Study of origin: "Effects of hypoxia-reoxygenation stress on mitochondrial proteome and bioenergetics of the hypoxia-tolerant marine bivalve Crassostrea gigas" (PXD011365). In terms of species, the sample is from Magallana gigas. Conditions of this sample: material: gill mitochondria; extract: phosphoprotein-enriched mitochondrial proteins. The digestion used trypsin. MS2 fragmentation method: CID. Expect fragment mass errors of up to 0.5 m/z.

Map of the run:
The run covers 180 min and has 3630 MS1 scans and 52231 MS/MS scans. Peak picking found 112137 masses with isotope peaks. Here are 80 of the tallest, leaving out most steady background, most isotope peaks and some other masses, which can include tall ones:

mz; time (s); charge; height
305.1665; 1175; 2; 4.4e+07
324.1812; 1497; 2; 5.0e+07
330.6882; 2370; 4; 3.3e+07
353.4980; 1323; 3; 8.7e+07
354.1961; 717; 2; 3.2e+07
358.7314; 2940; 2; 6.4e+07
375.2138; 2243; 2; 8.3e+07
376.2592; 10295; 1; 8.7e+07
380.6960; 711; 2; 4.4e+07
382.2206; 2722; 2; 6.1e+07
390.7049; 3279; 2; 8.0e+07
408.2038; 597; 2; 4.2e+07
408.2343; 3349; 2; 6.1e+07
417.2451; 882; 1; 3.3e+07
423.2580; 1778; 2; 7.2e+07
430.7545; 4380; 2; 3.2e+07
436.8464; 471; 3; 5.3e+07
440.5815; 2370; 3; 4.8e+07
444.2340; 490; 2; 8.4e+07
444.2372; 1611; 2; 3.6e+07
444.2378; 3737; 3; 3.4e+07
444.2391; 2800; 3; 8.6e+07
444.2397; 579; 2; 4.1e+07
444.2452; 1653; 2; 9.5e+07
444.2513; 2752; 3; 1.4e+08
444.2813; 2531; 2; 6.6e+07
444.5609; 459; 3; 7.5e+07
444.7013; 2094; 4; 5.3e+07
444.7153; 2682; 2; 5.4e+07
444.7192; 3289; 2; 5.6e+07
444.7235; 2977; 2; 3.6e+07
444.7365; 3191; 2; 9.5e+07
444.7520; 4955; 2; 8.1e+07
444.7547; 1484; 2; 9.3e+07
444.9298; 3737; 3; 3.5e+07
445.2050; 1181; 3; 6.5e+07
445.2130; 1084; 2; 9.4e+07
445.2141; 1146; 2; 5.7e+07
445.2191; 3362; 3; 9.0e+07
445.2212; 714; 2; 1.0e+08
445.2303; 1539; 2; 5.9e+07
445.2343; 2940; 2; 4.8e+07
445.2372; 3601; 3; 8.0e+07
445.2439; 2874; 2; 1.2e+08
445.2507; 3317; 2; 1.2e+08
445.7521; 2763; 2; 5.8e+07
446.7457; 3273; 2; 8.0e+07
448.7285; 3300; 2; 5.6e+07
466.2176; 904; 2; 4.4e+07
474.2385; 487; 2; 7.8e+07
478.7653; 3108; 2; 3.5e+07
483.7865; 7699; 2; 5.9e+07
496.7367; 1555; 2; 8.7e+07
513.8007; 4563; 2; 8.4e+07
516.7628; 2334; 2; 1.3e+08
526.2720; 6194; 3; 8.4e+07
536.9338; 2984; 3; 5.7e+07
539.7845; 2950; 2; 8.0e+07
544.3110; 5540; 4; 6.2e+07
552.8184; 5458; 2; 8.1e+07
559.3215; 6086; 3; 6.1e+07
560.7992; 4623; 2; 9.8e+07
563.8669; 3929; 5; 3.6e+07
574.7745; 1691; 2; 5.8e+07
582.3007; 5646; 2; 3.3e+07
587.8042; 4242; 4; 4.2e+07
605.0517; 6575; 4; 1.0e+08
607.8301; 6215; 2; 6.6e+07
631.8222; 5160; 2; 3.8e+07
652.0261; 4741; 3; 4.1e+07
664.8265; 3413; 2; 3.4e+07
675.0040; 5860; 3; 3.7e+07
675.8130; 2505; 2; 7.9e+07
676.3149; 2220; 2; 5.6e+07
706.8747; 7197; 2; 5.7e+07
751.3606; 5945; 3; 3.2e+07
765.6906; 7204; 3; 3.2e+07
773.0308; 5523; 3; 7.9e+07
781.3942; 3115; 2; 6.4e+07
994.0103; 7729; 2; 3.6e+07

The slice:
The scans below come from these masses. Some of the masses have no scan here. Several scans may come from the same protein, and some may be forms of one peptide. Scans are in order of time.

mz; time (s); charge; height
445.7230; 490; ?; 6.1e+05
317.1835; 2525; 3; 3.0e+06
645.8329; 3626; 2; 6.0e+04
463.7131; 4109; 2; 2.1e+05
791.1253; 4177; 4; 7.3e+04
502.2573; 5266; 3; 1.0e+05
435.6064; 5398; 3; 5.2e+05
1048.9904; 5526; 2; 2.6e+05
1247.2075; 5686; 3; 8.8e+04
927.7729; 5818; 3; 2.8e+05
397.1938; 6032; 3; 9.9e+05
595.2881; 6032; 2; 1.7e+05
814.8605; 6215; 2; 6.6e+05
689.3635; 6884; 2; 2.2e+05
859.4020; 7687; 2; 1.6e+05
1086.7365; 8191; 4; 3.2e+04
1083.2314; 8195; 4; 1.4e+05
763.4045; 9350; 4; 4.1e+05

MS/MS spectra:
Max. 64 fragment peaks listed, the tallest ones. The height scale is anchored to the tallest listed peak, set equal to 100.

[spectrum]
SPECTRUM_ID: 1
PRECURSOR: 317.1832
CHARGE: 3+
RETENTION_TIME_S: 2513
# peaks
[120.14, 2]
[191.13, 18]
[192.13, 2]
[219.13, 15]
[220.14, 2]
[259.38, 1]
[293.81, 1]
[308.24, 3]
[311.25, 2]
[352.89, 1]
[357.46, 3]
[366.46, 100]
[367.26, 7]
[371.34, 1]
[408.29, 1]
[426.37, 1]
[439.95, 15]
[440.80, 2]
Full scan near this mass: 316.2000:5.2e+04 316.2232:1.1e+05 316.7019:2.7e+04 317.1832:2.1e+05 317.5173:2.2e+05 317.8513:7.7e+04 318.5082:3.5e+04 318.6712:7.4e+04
Fragment assignments: no assignments
Top candidate: unassigned

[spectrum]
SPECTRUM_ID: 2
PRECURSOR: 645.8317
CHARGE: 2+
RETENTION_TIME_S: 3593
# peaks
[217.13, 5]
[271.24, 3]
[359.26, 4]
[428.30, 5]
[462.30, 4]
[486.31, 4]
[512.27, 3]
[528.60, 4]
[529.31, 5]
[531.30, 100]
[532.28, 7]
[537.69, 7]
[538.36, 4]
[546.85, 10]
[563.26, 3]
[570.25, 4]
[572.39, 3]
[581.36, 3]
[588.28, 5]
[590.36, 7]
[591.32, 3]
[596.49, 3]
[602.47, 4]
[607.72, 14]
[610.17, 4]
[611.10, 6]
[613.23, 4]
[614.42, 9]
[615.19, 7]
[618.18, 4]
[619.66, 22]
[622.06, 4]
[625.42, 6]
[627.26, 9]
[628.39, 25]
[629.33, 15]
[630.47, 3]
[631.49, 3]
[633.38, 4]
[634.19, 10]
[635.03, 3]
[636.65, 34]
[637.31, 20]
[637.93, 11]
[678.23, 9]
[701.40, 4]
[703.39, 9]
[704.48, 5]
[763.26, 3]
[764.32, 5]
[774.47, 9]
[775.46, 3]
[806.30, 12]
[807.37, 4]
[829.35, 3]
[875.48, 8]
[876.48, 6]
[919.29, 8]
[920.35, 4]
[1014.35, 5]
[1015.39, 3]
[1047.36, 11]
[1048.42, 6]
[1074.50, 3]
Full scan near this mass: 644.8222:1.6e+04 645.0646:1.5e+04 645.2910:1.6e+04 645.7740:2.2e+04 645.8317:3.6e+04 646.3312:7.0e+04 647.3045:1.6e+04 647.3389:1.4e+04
Fragment assignments:
y4 462.30
y5 +Q 590.36
y6 +L 703.39
y7 +A 774.47
y8 +T 875.48
y10 +AQ 1074.50
b2 +SE 217.13
b6 588.28
b7 +L 701.40
b8 +Q 829.35
y5-18 572.39
b6-18 570.25
precursor-18^2 636.65
y5 iso1 591.32
y6 iso1 704.48
y7 iso1 775.46
Top candidate: SEAQTALQDSLK
Estimated probability: 0.99

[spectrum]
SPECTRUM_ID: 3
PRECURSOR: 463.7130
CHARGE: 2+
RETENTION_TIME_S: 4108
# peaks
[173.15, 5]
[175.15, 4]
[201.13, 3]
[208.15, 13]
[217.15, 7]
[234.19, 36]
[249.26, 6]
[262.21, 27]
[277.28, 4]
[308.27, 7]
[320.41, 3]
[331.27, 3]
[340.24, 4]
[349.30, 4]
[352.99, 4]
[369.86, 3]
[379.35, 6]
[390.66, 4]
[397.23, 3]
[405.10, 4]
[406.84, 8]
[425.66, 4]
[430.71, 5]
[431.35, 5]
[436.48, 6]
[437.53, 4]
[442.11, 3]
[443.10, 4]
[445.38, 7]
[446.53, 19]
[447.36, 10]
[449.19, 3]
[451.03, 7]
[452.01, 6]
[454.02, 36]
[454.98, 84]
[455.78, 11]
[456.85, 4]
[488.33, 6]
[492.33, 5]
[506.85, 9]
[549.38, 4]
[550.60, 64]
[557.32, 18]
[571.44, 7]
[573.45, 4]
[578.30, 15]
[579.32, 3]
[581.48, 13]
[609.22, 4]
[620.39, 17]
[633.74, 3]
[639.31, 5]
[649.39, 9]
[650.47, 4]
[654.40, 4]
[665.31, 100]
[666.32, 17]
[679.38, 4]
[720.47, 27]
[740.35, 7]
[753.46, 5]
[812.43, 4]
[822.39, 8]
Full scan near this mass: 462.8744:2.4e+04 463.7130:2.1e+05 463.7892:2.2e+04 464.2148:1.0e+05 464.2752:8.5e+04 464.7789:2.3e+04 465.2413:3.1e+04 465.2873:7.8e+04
Fragment assignments:
y4 578.30
y5 +S 665.31
y6 +F 812.43
b2 +NF 262.21
b3 +S 349.30
b5 +MW 666.32
b3-18 331.27
a2 234.19
precursor-18^2 454.98
y4 iso1 579.32
Top candidate: NFSMWNK
Estimated probability: 0.98

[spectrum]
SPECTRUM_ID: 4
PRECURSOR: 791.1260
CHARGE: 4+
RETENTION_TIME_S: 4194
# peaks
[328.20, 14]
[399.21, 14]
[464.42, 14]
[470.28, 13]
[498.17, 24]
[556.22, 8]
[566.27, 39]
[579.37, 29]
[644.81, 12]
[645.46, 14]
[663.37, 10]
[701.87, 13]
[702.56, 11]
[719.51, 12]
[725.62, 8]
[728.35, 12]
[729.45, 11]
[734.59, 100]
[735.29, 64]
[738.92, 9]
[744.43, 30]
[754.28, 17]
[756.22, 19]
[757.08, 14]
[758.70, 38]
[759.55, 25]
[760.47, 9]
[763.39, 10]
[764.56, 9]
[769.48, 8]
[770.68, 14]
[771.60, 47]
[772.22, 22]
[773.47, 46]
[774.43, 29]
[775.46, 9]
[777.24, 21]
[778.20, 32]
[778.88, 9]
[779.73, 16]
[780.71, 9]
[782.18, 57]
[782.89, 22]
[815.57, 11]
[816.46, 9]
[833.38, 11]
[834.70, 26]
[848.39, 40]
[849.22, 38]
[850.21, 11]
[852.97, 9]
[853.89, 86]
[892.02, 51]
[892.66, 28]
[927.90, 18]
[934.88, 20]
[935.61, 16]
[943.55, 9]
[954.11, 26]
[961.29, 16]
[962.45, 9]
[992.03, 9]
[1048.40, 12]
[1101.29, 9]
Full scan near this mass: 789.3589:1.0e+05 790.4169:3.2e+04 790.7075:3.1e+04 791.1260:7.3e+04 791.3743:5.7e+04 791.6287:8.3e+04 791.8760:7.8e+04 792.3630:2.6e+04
Fragment assignments:
y15^2 848.39
y15^3 566.27
y17^2 +SA 927.90
y20^2 +PSY 1101.29
y20^3 734.59
y24^3 853.89
b10 833.38
b11 +Q 961.29
b17^2 782.18
b17-18^2 773.47
b20^2 or y26^3 934.88
b11 iso1 962.45
Top candidate: MGGGGEDGGDQPSYSAPAFSQRPQVIGRPSR
Estimated probability: 0.90

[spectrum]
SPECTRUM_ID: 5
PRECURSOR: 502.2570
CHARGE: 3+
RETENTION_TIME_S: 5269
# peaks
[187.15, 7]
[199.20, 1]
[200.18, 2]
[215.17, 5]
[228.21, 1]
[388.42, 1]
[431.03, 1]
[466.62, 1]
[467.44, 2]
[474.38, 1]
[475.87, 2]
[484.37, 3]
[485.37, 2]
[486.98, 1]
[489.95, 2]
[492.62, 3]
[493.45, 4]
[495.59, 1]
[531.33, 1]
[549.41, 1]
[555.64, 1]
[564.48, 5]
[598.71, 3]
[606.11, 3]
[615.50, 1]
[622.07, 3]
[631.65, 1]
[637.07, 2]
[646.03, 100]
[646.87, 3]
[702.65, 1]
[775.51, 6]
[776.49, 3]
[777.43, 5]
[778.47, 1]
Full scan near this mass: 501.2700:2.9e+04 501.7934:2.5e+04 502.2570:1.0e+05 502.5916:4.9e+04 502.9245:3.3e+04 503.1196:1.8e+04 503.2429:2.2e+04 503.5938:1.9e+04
Fragment assignments:
y9^2 564.48
y10^2 +Y 646.03
b2 +TL 215.17
b4 +YD 493.45
a2 187.15
Top candidate: TLYDTIVHC(cam)QVR
Estimated probability: 0.60
Alternatives: none of these (confidence 0.40)

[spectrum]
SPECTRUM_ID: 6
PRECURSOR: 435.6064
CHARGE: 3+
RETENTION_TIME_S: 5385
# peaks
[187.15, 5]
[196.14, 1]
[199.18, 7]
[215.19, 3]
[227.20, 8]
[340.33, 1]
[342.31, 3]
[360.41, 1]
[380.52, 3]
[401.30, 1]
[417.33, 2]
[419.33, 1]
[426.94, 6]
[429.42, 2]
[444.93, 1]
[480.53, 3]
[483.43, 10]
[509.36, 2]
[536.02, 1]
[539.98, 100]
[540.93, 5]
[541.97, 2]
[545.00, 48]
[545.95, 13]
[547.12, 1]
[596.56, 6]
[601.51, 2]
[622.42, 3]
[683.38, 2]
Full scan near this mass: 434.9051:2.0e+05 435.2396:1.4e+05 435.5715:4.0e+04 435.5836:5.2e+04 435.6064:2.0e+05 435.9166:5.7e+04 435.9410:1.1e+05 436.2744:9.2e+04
Fragment assignments:
y3^2 +VVR 187.15
y5 +N(deam)G 545.00
y8^2 +IHG 426.94
y9^2 +L 483.43
y10^2 +I 539.98
y11^2 +L 596.56
b2 +LL 227.20
b8-18^2 429.42
a2 199.18
y5 iso1 545.95
Top candidate: LLILIHGN(deam)GVVR
Estimated probability: 0.80
Alternatives: none of these (confidence 0.20)

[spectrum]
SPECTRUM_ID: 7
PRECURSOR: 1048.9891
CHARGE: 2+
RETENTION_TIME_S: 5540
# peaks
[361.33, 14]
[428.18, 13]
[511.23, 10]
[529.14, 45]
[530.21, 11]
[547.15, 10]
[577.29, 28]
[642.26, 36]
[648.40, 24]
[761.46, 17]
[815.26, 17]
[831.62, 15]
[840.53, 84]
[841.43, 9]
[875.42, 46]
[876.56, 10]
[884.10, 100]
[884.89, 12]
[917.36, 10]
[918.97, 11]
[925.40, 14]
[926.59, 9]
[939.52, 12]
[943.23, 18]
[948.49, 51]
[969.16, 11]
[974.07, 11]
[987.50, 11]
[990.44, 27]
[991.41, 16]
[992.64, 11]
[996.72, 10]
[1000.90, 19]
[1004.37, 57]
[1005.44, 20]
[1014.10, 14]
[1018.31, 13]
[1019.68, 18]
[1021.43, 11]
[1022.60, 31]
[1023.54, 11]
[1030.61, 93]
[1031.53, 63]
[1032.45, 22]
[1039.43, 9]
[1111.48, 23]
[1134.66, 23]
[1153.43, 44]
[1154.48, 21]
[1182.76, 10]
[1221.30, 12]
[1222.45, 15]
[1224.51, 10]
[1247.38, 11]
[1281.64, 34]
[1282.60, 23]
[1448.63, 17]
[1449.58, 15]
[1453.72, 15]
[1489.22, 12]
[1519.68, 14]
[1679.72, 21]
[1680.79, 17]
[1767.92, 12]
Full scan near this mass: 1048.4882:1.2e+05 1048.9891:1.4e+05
Fragment assignments: no assignments
Top candidate: unidentified

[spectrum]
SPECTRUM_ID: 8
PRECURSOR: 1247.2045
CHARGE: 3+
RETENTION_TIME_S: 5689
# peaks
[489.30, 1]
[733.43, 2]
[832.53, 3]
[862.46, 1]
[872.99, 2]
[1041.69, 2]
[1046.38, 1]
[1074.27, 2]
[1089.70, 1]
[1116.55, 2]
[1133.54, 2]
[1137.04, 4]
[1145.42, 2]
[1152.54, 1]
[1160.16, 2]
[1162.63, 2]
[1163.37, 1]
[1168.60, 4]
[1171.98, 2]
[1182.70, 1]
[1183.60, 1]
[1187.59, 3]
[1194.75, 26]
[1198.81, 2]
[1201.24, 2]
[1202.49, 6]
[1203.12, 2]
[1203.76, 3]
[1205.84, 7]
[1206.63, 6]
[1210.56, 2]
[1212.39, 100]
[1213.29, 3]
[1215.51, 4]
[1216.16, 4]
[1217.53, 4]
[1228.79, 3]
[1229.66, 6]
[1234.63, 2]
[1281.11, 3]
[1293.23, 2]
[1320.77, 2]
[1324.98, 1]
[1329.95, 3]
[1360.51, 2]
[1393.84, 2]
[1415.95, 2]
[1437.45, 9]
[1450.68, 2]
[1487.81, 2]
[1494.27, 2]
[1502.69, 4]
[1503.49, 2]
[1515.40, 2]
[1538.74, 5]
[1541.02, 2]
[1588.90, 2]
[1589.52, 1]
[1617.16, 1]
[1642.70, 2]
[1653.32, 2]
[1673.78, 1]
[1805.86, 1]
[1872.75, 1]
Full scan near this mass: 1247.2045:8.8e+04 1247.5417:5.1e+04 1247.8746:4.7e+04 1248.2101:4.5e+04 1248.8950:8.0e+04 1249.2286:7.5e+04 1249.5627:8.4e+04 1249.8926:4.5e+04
Fragment assignments:
y19^2 1145.42
b22^2 1212.39
y21-18^2 1215.51
y25-18^2 1437.45
b11-18 1187.59
b28-18^2 1538.74
Top candidate: EAEETAMSQDISASQID(cam)VEMNSQNPDESQKEEL
Estimated probability: 0.10
Alternatives: EAEETAMSQDISASQIDVEM(cam)NSQNPDESQKEEL (confidence 0.10); EAEETAMSQDISASQIDVE(cam)MNSQNPDESQKEEL (confidence 0.10); none of these (confidence 0.70)
The doubt is over which residue is modified.

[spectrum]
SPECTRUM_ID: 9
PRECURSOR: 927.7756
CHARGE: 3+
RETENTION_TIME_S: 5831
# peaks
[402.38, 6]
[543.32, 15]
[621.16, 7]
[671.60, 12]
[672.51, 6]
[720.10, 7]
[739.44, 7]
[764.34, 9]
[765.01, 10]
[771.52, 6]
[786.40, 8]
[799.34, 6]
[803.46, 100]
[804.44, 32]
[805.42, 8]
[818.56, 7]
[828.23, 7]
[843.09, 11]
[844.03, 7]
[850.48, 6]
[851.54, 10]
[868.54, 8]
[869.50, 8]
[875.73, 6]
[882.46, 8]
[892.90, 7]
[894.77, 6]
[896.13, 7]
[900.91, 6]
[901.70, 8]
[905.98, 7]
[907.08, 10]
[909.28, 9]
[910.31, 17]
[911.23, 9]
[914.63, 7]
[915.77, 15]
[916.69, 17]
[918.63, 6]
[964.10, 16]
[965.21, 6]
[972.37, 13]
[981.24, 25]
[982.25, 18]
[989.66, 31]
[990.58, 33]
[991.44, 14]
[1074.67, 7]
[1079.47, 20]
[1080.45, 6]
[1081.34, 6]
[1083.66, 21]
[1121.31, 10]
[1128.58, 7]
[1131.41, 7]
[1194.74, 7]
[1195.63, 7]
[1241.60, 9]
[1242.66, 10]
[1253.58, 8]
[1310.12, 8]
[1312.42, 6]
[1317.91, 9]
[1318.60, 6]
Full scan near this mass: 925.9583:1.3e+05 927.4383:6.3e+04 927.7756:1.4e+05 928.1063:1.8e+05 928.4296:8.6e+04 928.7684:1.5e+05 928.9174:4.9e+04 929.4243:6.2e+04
Fragment assignments: no assignments
Top candidate: none found

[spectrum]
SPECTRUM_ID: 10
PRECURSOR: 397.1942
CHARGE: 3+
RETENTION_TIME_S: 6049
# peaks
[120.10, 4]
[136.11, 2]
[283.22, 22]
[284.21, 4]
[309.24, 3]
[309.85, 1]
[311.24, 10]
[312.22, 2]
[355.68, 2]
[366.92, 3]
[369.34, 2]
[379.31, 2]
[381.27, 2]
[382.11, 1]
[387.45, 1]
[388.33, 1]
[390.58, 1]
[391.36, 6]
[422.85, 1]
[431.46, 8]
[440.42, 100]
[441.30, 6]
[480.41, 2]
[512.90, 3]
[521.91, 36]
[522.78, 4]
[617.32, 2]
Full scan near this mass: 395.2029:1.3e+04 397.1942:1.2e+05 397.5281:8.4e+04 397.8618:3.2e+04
Fragment assignments:
y3 +FSK 381.27
y4 +V 480.41
y5^2 +H 309.24
y6^2 +D 366.92
y7^2 +F 440.42
y8^2 +Y 521.91
b2 +FY 311.24
y7-18^2 431.46
y8-18^2 512.90
a2 283.22
precursor-18^3 391.36
Top candidate: FYFDHVFSK
Estimated probability: 0.99

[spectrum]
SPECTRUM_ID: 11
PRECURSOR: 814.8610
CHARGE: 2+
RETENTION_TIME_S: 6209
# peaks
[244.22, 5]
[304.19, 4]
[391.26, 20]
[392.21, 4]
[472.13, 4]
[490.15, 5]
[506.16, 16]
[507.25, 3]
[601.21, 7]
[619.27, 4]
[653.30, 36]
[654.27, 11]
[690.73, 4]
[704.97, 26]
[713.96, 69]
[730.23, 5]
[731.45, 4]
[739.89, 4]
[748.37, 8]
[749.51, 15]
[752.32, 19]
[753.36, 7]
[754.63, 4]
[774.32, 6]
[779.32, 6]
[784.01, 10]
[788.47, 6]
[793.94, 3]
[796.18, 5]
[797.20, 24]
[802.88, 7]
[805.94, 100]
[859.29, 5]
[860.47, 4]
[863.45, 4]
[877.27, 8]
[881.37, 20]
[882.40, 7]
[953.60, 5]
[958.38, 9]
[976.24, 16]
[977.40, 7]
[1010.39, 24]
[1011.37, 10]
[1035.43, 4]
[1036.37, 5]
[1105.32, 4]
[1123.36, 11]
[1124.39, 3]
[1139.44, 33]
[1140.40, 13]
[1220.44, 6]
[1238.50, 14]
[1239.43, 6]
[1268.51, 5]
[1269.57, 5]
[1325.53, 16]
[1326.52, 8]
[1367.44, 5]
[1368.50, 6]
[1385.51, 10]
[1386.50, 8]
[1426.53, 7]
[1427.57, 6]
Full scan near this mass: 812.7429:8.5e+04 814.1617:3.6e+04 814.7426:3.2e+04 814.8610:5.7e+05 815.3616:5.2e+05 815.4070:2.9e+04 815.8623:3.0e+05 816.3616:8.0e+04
Fragment assignments:
y2 +PK 244.22
y3 +F 391.26
y4 +D 506.16
y5 +F 653.30
y6 +V 752.32
y7 +E 881.37
y8 +E 1010.39
y9 +E 1139.44
y10 +E 1268.51
y11 +G 1325.53
y12 +T 1426.53
y12^2 713.96
y13^2 +A 749.51
b3 +MAT 304.19
b5 +GE 490.15
b6 +E 619.27
b8 +EE 877.27
b9 +V 976.24
b10 +F 1123.36
b11 +D 1238.50
b12 +F 1385.51
y7-18 863.45
y12-18^2 704.97
b5-18 472.13
b6-18 601.21
b7-18 730.23
b8-18 859.29
b9-18 958.38
b10-18 1105.32
b11-18 1220.44
b12-18 1367.44
b12-17 1368.50
precursor-18^2 805.94
y3 iso1 392.21
y4 iso1 507.25
y5 iso1 654.27
y6 iso1 753.36
b8-18 iso1 860.47
y7 iso1 882.40
b9 iso1 977.40
y8 iso1 1011.37
b10 iso1 1124.39
y9 iso1 1140.40
b11 iso1 1239.43
y10 iso1 1269.57
y11 iso1 1326.52
b12 iso1 1386.50
y12 iso1 1427.57
Top candidate: MATGEEEEVFDFPK
Estimated probability: 0.99

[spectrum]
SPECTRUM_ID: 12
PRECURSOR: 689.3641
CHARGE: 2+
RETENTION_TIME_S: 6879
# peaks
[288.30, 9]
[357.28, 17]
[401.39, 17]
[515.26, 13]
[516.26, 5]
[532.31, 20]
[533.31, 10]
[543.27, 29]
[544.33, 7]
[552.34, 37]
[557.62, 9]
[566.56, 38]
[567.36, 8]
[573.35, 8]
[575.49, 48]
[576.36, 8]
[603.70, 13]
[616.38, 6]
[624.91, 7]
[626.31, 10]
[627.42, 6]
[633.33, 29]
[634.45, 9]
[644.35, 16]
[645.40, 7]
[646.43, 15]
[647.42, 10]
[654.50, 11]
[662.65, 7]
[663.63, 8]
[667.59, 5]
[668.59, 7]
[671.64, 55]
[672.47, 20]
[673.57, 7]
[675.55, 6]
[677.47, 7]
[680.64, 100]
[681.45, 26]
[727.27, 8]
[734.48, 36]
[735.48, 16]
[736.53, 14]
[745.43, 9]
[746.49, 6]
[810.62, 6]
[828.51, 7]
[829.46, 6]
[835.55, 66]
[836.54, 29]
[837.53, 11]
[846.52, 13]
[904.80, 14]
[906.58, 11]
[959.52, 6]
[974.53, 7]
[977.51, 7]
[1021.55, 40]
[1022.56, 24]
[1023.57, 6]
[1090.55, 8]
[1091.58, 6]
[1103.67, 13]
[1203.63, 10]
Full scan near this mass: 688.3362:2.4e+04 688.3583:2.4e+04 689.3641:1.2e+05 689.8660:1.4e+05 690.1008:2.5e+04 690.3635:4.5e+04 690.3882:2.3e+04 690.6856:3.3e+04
Fragment assignments:
y2 +LR 288.30
y3 +L 401.39
y4 +M 532.31
y5 +T 633.33
y6 +T 734.48
y7 +T 835.55
y8 +W 1021.55
y9^2 +Q 575.49
b3 +LDQ 357.28
b4 +W 543.27
b5 +T 644.35
b6 +T 745.43
b7 +T 846.52
b8 +M 977.51
b9 +L 1090.55
b10 +L 1203.63
y9-18^2 566.56
b5-18 626.31
b6-18 727.27
b7-18 828.51
b8-18 959.52
a4 or y4-17 515.26
precursor-18^2 680.64
b4 iso1 544.33
y5 iso1 634.45
b5 iso1 645.40
y6 iso1 735.48
b6 iso1 746.49
y7 iso1 836.54
y8 iso1 1022.56
b9 iso1 1091.58
Top candidate: LDQWTTTMLLR
Estimated probability: 0.99

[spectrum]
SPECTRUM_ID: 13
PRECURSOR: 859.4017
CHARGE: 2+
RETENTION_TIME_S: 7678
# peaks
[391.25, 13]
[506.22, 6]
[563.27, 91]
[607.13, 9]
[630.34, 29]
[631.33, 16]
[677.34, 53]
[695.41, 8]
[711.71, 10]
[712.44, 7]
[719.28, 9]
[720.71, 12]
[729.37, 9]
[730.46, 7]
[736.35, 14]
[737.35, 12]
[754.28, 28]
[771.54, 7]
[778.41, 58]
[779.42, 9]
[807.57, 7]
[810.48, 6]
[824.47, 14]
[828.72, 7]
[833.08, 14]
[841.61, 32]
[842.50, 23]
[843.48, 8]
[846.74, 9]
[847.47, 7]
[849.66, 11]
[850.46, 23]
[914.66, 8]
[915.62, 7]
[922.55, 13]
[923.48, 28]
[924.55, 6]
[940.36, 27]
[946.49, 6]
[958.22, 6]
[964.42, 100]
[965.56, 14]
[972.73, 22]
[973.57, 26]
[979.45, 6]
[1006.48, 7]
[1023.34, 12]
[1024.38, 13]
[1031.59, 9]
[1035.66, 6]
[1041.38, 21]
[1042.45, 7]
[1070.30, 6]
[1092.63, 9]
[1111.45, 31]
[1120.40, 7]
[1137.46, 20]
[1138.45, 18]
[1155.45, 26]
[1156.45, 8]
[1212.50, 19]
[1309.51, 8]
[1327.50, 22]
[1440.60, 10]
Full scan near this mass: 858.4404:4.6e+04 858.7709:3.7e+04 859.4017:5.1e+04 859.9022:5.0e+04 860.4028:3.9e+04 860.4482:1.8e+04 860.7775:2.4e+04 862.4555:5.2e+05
Fragment assignments:
y4 563.27
y5 +N 677.34
y6 +T 778.41
y7 +W 964.42
y8 +F 1111.45
y9 +T 1212.50
y10 +D 1327.50
y11 +L 1440.60
y11^2 720.71
b3 +NYL 391.25
b4 +D 506.22
b5 +T 607.13
b6 +F 754.28
b7 +W 940.36
b8 +T 1041.38
b9 +N 1155.45
y7-18 946.49
y10-18 1309.51
b6-18 736.35
b8-18 1023.34
b8-17 1024.38
b9-18 1137.46
precursor-18^2 850.46
y6 iso1 779.42
y7 iso1 965.56
b8 iso1 1042.45
b9 iso1 1156.45
Top candidate: NYLDTFWTNPQYR
Estimated probability: 0.99

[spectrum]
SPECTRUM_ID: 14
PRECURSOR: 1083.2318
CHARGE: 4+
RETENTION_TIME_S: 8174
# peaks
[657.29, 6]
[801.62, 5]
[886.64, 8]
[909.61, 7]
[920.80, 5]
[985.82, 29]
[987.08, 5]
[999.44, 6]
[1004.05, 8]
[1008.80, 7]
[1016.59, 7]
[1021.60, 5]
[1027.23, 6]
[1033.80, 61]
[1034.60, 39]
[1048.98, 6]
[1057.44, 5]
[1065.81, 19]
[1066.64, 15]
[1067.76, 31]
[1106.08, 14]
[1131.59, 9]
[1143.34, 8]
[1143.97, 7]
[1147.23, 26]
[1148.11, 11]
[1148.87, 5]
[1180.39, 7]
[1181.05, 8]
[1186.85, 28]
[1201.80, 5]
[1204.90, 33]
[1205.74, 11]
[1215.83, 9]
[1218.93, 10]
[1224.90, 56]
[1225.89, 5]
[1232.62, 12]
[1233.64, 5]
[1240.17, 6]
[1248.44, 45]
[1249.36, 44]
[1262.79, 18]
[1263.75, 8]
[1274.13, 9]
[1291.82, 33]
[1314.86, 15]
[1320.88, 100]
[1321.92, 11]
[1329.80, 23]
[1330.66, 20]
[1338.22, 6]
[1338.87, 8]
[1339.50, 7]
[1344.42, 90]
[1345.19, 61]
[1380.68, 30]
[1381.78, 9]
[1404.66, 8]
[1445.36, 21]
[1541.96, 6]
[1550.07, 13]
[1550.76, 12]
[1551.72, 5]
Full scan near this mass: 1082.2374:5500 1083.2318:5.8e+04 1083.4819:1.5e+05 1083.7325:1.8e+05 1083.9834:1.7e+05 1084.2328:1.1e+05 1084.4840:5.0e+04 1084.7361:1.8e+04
Fragment assignments:
y14^2 801.62
y19^2 1065.81
y20^2 +Y 1147.23
y21^2 +D 1204.90
y22^2 +S 1248.44
y27^2 1550.07
y27^3 1033.80
y30^3 +LDT 1143.34
y32^3 +DE 1224.90
y36^3 1344.42
b9 1016.59
b10 +D 1131.59
b11 +T 1232.62
b20^2 1181.05
b9-17 999.44
y23^2 or b23^2 1329.80
b11 iso1 1233.64
Top candidate: NWASSLDELDTPIETYSDYC(cam)PTVAAGTDKHEYTSYSSR
Estimated probability: 0.90

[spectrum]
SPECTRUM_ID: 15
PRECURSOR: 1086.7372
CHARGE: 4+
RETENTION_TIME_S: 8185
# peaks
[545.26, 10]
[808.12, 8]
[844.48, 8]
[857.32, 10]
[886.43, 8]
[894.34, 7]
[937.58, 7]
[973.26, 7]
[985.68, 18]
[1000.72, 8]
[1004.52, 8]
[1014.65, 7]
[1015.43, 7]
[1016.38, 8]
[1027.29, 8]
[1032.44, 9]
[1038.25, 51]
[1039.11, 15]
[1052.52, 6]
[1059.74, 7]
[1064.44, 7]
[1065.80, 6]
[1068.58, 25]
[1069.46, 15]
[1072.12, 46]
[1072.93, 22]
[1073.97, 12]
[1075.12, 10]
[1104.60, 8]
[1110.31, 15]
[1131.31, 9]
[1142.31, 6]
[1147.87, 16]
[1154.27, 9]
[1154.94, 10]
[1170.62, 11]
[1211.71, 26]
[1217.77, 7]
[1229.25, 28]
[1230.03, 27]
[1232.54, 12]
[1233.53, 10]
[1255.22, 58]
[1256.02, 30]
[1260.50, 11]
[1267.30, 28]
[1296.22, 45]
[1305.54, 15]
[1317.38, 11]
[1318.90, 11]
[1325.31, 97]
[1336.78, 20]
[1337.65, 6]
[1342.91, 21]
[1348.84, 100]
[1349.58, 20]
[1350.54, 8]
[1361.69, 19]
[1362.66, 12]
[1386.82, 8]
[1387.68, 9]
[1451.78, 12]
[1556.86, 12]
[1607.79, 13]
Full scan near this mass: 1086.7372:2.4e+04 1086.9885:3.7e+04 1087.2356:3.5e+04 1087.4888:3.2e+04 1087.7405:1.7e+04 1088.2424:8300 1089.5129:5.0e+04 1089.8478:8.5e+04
Relative to scan 14, this peptide measures about 14.02 Da heavier. Recurring here: scan 14's b9, b10 and b11. Shifted by that mass, divided by the ion's charge: scan 14's y20^2 to 1154.27, y21^2 to 1211.71, y22^2 to 1255.22, y27^2 to 1556.86, y27^3 to 1038.25.
Fragment assignments:
y18^2 985.68
y20^2 +YC(pam) 1154.27
y21^2 +D 1211.71
y21^3 808.12
y22^2 +S 1255.22
y25^2 +ETY 1451.78
y27^2 +PI 1556.86
y27^3 1038.25
y28^3 +T 1072.12
y29^3 +D 1110.31
y33^3 1267.30
y34^3 +S 1296.22
y35^3 +S 1325.31
y36^3 +A 1348.84
b9 1016.38
b10 +D 1131.31
b11 +T 1232.54
b8-17 or y16^2 886.43
y23^2 or b23^2 1336.78
b11 iso1 1233.53
Top candidate: NWASSLDELDTPIETYSDYC(pam)PTVAAGTDKHEYTSYSSR
Estimated probability: 0.70
Alternatives: none of these (confidence 0.30)

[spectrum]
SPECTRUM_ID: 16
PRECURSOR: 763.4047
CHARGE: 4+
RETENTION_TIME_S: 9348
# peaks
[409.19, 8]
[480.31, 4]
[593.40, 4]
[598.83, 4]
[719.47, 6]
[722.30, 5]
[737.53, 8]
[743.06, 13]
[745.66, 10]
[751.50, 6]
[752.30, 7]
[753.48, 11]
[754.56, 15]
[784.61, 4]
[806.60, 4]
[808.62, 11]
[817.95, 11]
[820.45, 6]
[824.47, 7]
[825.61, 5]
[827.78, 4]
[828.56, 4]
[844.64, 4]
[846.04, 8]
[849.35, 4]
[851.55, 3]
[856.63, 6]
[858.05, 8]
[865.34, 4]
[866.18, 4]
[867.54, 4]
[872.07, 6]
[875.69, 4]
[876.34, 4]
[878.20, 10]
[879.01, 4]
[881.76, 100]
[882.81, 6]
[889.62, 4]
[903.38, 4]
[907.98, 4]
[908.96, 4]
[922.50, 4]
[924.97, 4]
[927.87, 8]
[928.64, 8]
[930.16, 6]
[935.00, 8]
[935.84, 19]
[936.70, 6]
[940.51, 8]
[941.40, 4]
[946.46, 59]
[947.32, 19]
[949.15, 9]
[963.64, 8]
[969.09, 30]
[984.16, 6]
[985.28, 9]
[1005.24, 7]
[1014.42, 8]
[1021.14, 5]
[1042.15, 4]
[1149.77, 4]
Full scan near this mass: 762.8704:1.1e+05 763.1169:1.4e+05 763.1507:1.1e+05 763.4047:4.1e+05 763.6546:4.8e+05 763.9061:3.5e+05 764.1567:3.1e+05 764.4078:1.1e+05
Fragment assignments:
y3 +YVK 409.19
y4 +A 480.31
y5 +I 593.40
y7 +AC(cam) 824.47
y17^2 927.87
y18^2 +N 985.28
b17^2 935.00
b18^2 +G 963.64
b19^2 +D 1021.14
b21^3 +DA 743.06
b25^3 881.76
b27^3 +YV 969.09
b7-17 752.30
y6 or b14^2 753.48
Top candidate: N(deam)NKPVNTSILNPLVHLLGDDAAC(cam)IAYVK
Estimated probability: 0.30
Alternatives: NN(deam)KPVNTSILNPLVHLLGDDAAC(cam)IAYVK (confidence 0.30); NNKPVN(deam)TSILNPLVHLLGDDAAC(cam)IAYVK (confidence 0.20); NNKPVNTSILN(deam)PLVHLLGDDAAC(cam)IAYVK (confidence 0.15)
The doubt is over which residue is modified.

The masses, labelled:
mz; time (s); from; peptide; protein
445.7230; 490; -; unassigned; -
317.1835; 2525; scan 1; unassigned; -
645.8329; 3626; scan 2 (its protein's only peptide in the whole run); SEAQTALQDSLK; Alkaline phosphatase, tissue-nonspecific isozyme (A0A8W8L0S1) (rests on one peptide)
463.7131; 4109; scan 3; NFSMWNK; calcium/calmodulin-dependent protein kinase (A0A8W8ID93)
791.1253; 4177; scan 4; MGGGGEDGGDQPSYSAPAFSQRPQVIGRPSR; Calpain-A (K1Q056)
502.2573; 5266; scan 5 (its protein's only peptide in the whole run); TLYDTIVHC(cam)QVR (uncertain); U2 snRNP-associated SURP motif-containing protein (K1QKS9), if the peptide is right (rests on one peptide)
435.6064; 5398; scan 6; LLILIHGN(deam)GVVR (uncertain); Arb2 domain-containing protein (K1R8U3), if the peptide is right
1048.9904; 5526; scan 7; unassigned; -
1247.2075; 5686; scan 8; EAEETAMSQDISASQID(cam)VEMNSQNPDESQKEEL (only a guess); Arb2 domain-containing protein (K1R8U3), if the peptide is right
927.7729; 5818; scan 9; unassigned; -
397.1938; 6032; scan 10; FYFDHVFSK; calcium/calmodulin-dependent protein kinase (A0A8W8ID93)
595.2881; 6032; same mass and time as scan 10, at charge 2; FYFDHVFSK; calcium/calmodulin-dependent protein kinase (A0A8W8ID93)
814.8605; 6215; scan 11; MATGEEEEVFDFPK; Arb2 domain-containing protein (K1R8U3)
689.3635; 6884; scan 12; LDQWTTTMLLR; Alpha-soluble NSF attachment protein (K1P541)
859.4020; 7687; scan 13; NYLDTFWTNPQYR; Calpain-A (K1Q056)
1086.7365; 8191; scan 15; NWASSLDELDTPIETYSDYC(pam)PTVAAGTDKHEYTSYSSR (uncertain); Arb2 domain-containing protein (K1R8U3), if the peptide is right
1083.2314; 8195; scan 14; NWASSLDELDTPIETYSDYC(cam)PTVAAGTDKHEYTSYSSR; Arb2 domain-containing protein (K1R8U3)
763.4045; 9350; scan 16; N(deam)NKPVNTSILNPLVHLLGDDAAC(cam)IAYVK (site uncertain); calcium/calmodulin-dependent protein kinase (A0A8W8ID93)

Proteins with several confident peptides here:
- Scans 3, 10 and 16: 3 peptides of calcium/calmodulin-dependent protein kinase (A0A8W8ID93, Magallana gigas). These scans cover residues 311-317 and 400-436 of its 480 residues.
- Scans 4 and 13: 2 peptides of Calpain-A (CGI_10026186, K1Q056, Magallana gigas). These scans cover residues 55-85 and 534-546 of its 1011 residues.
- Scans 11 and 14: 2 peptides of Arb2 domain-containing protein (CGI_10003651, K1R8U3, Magallana gigas). These scans cover residues 100-113 and 350-387 of its 453 residues. Scans 6, 8 and 15 may belong here too.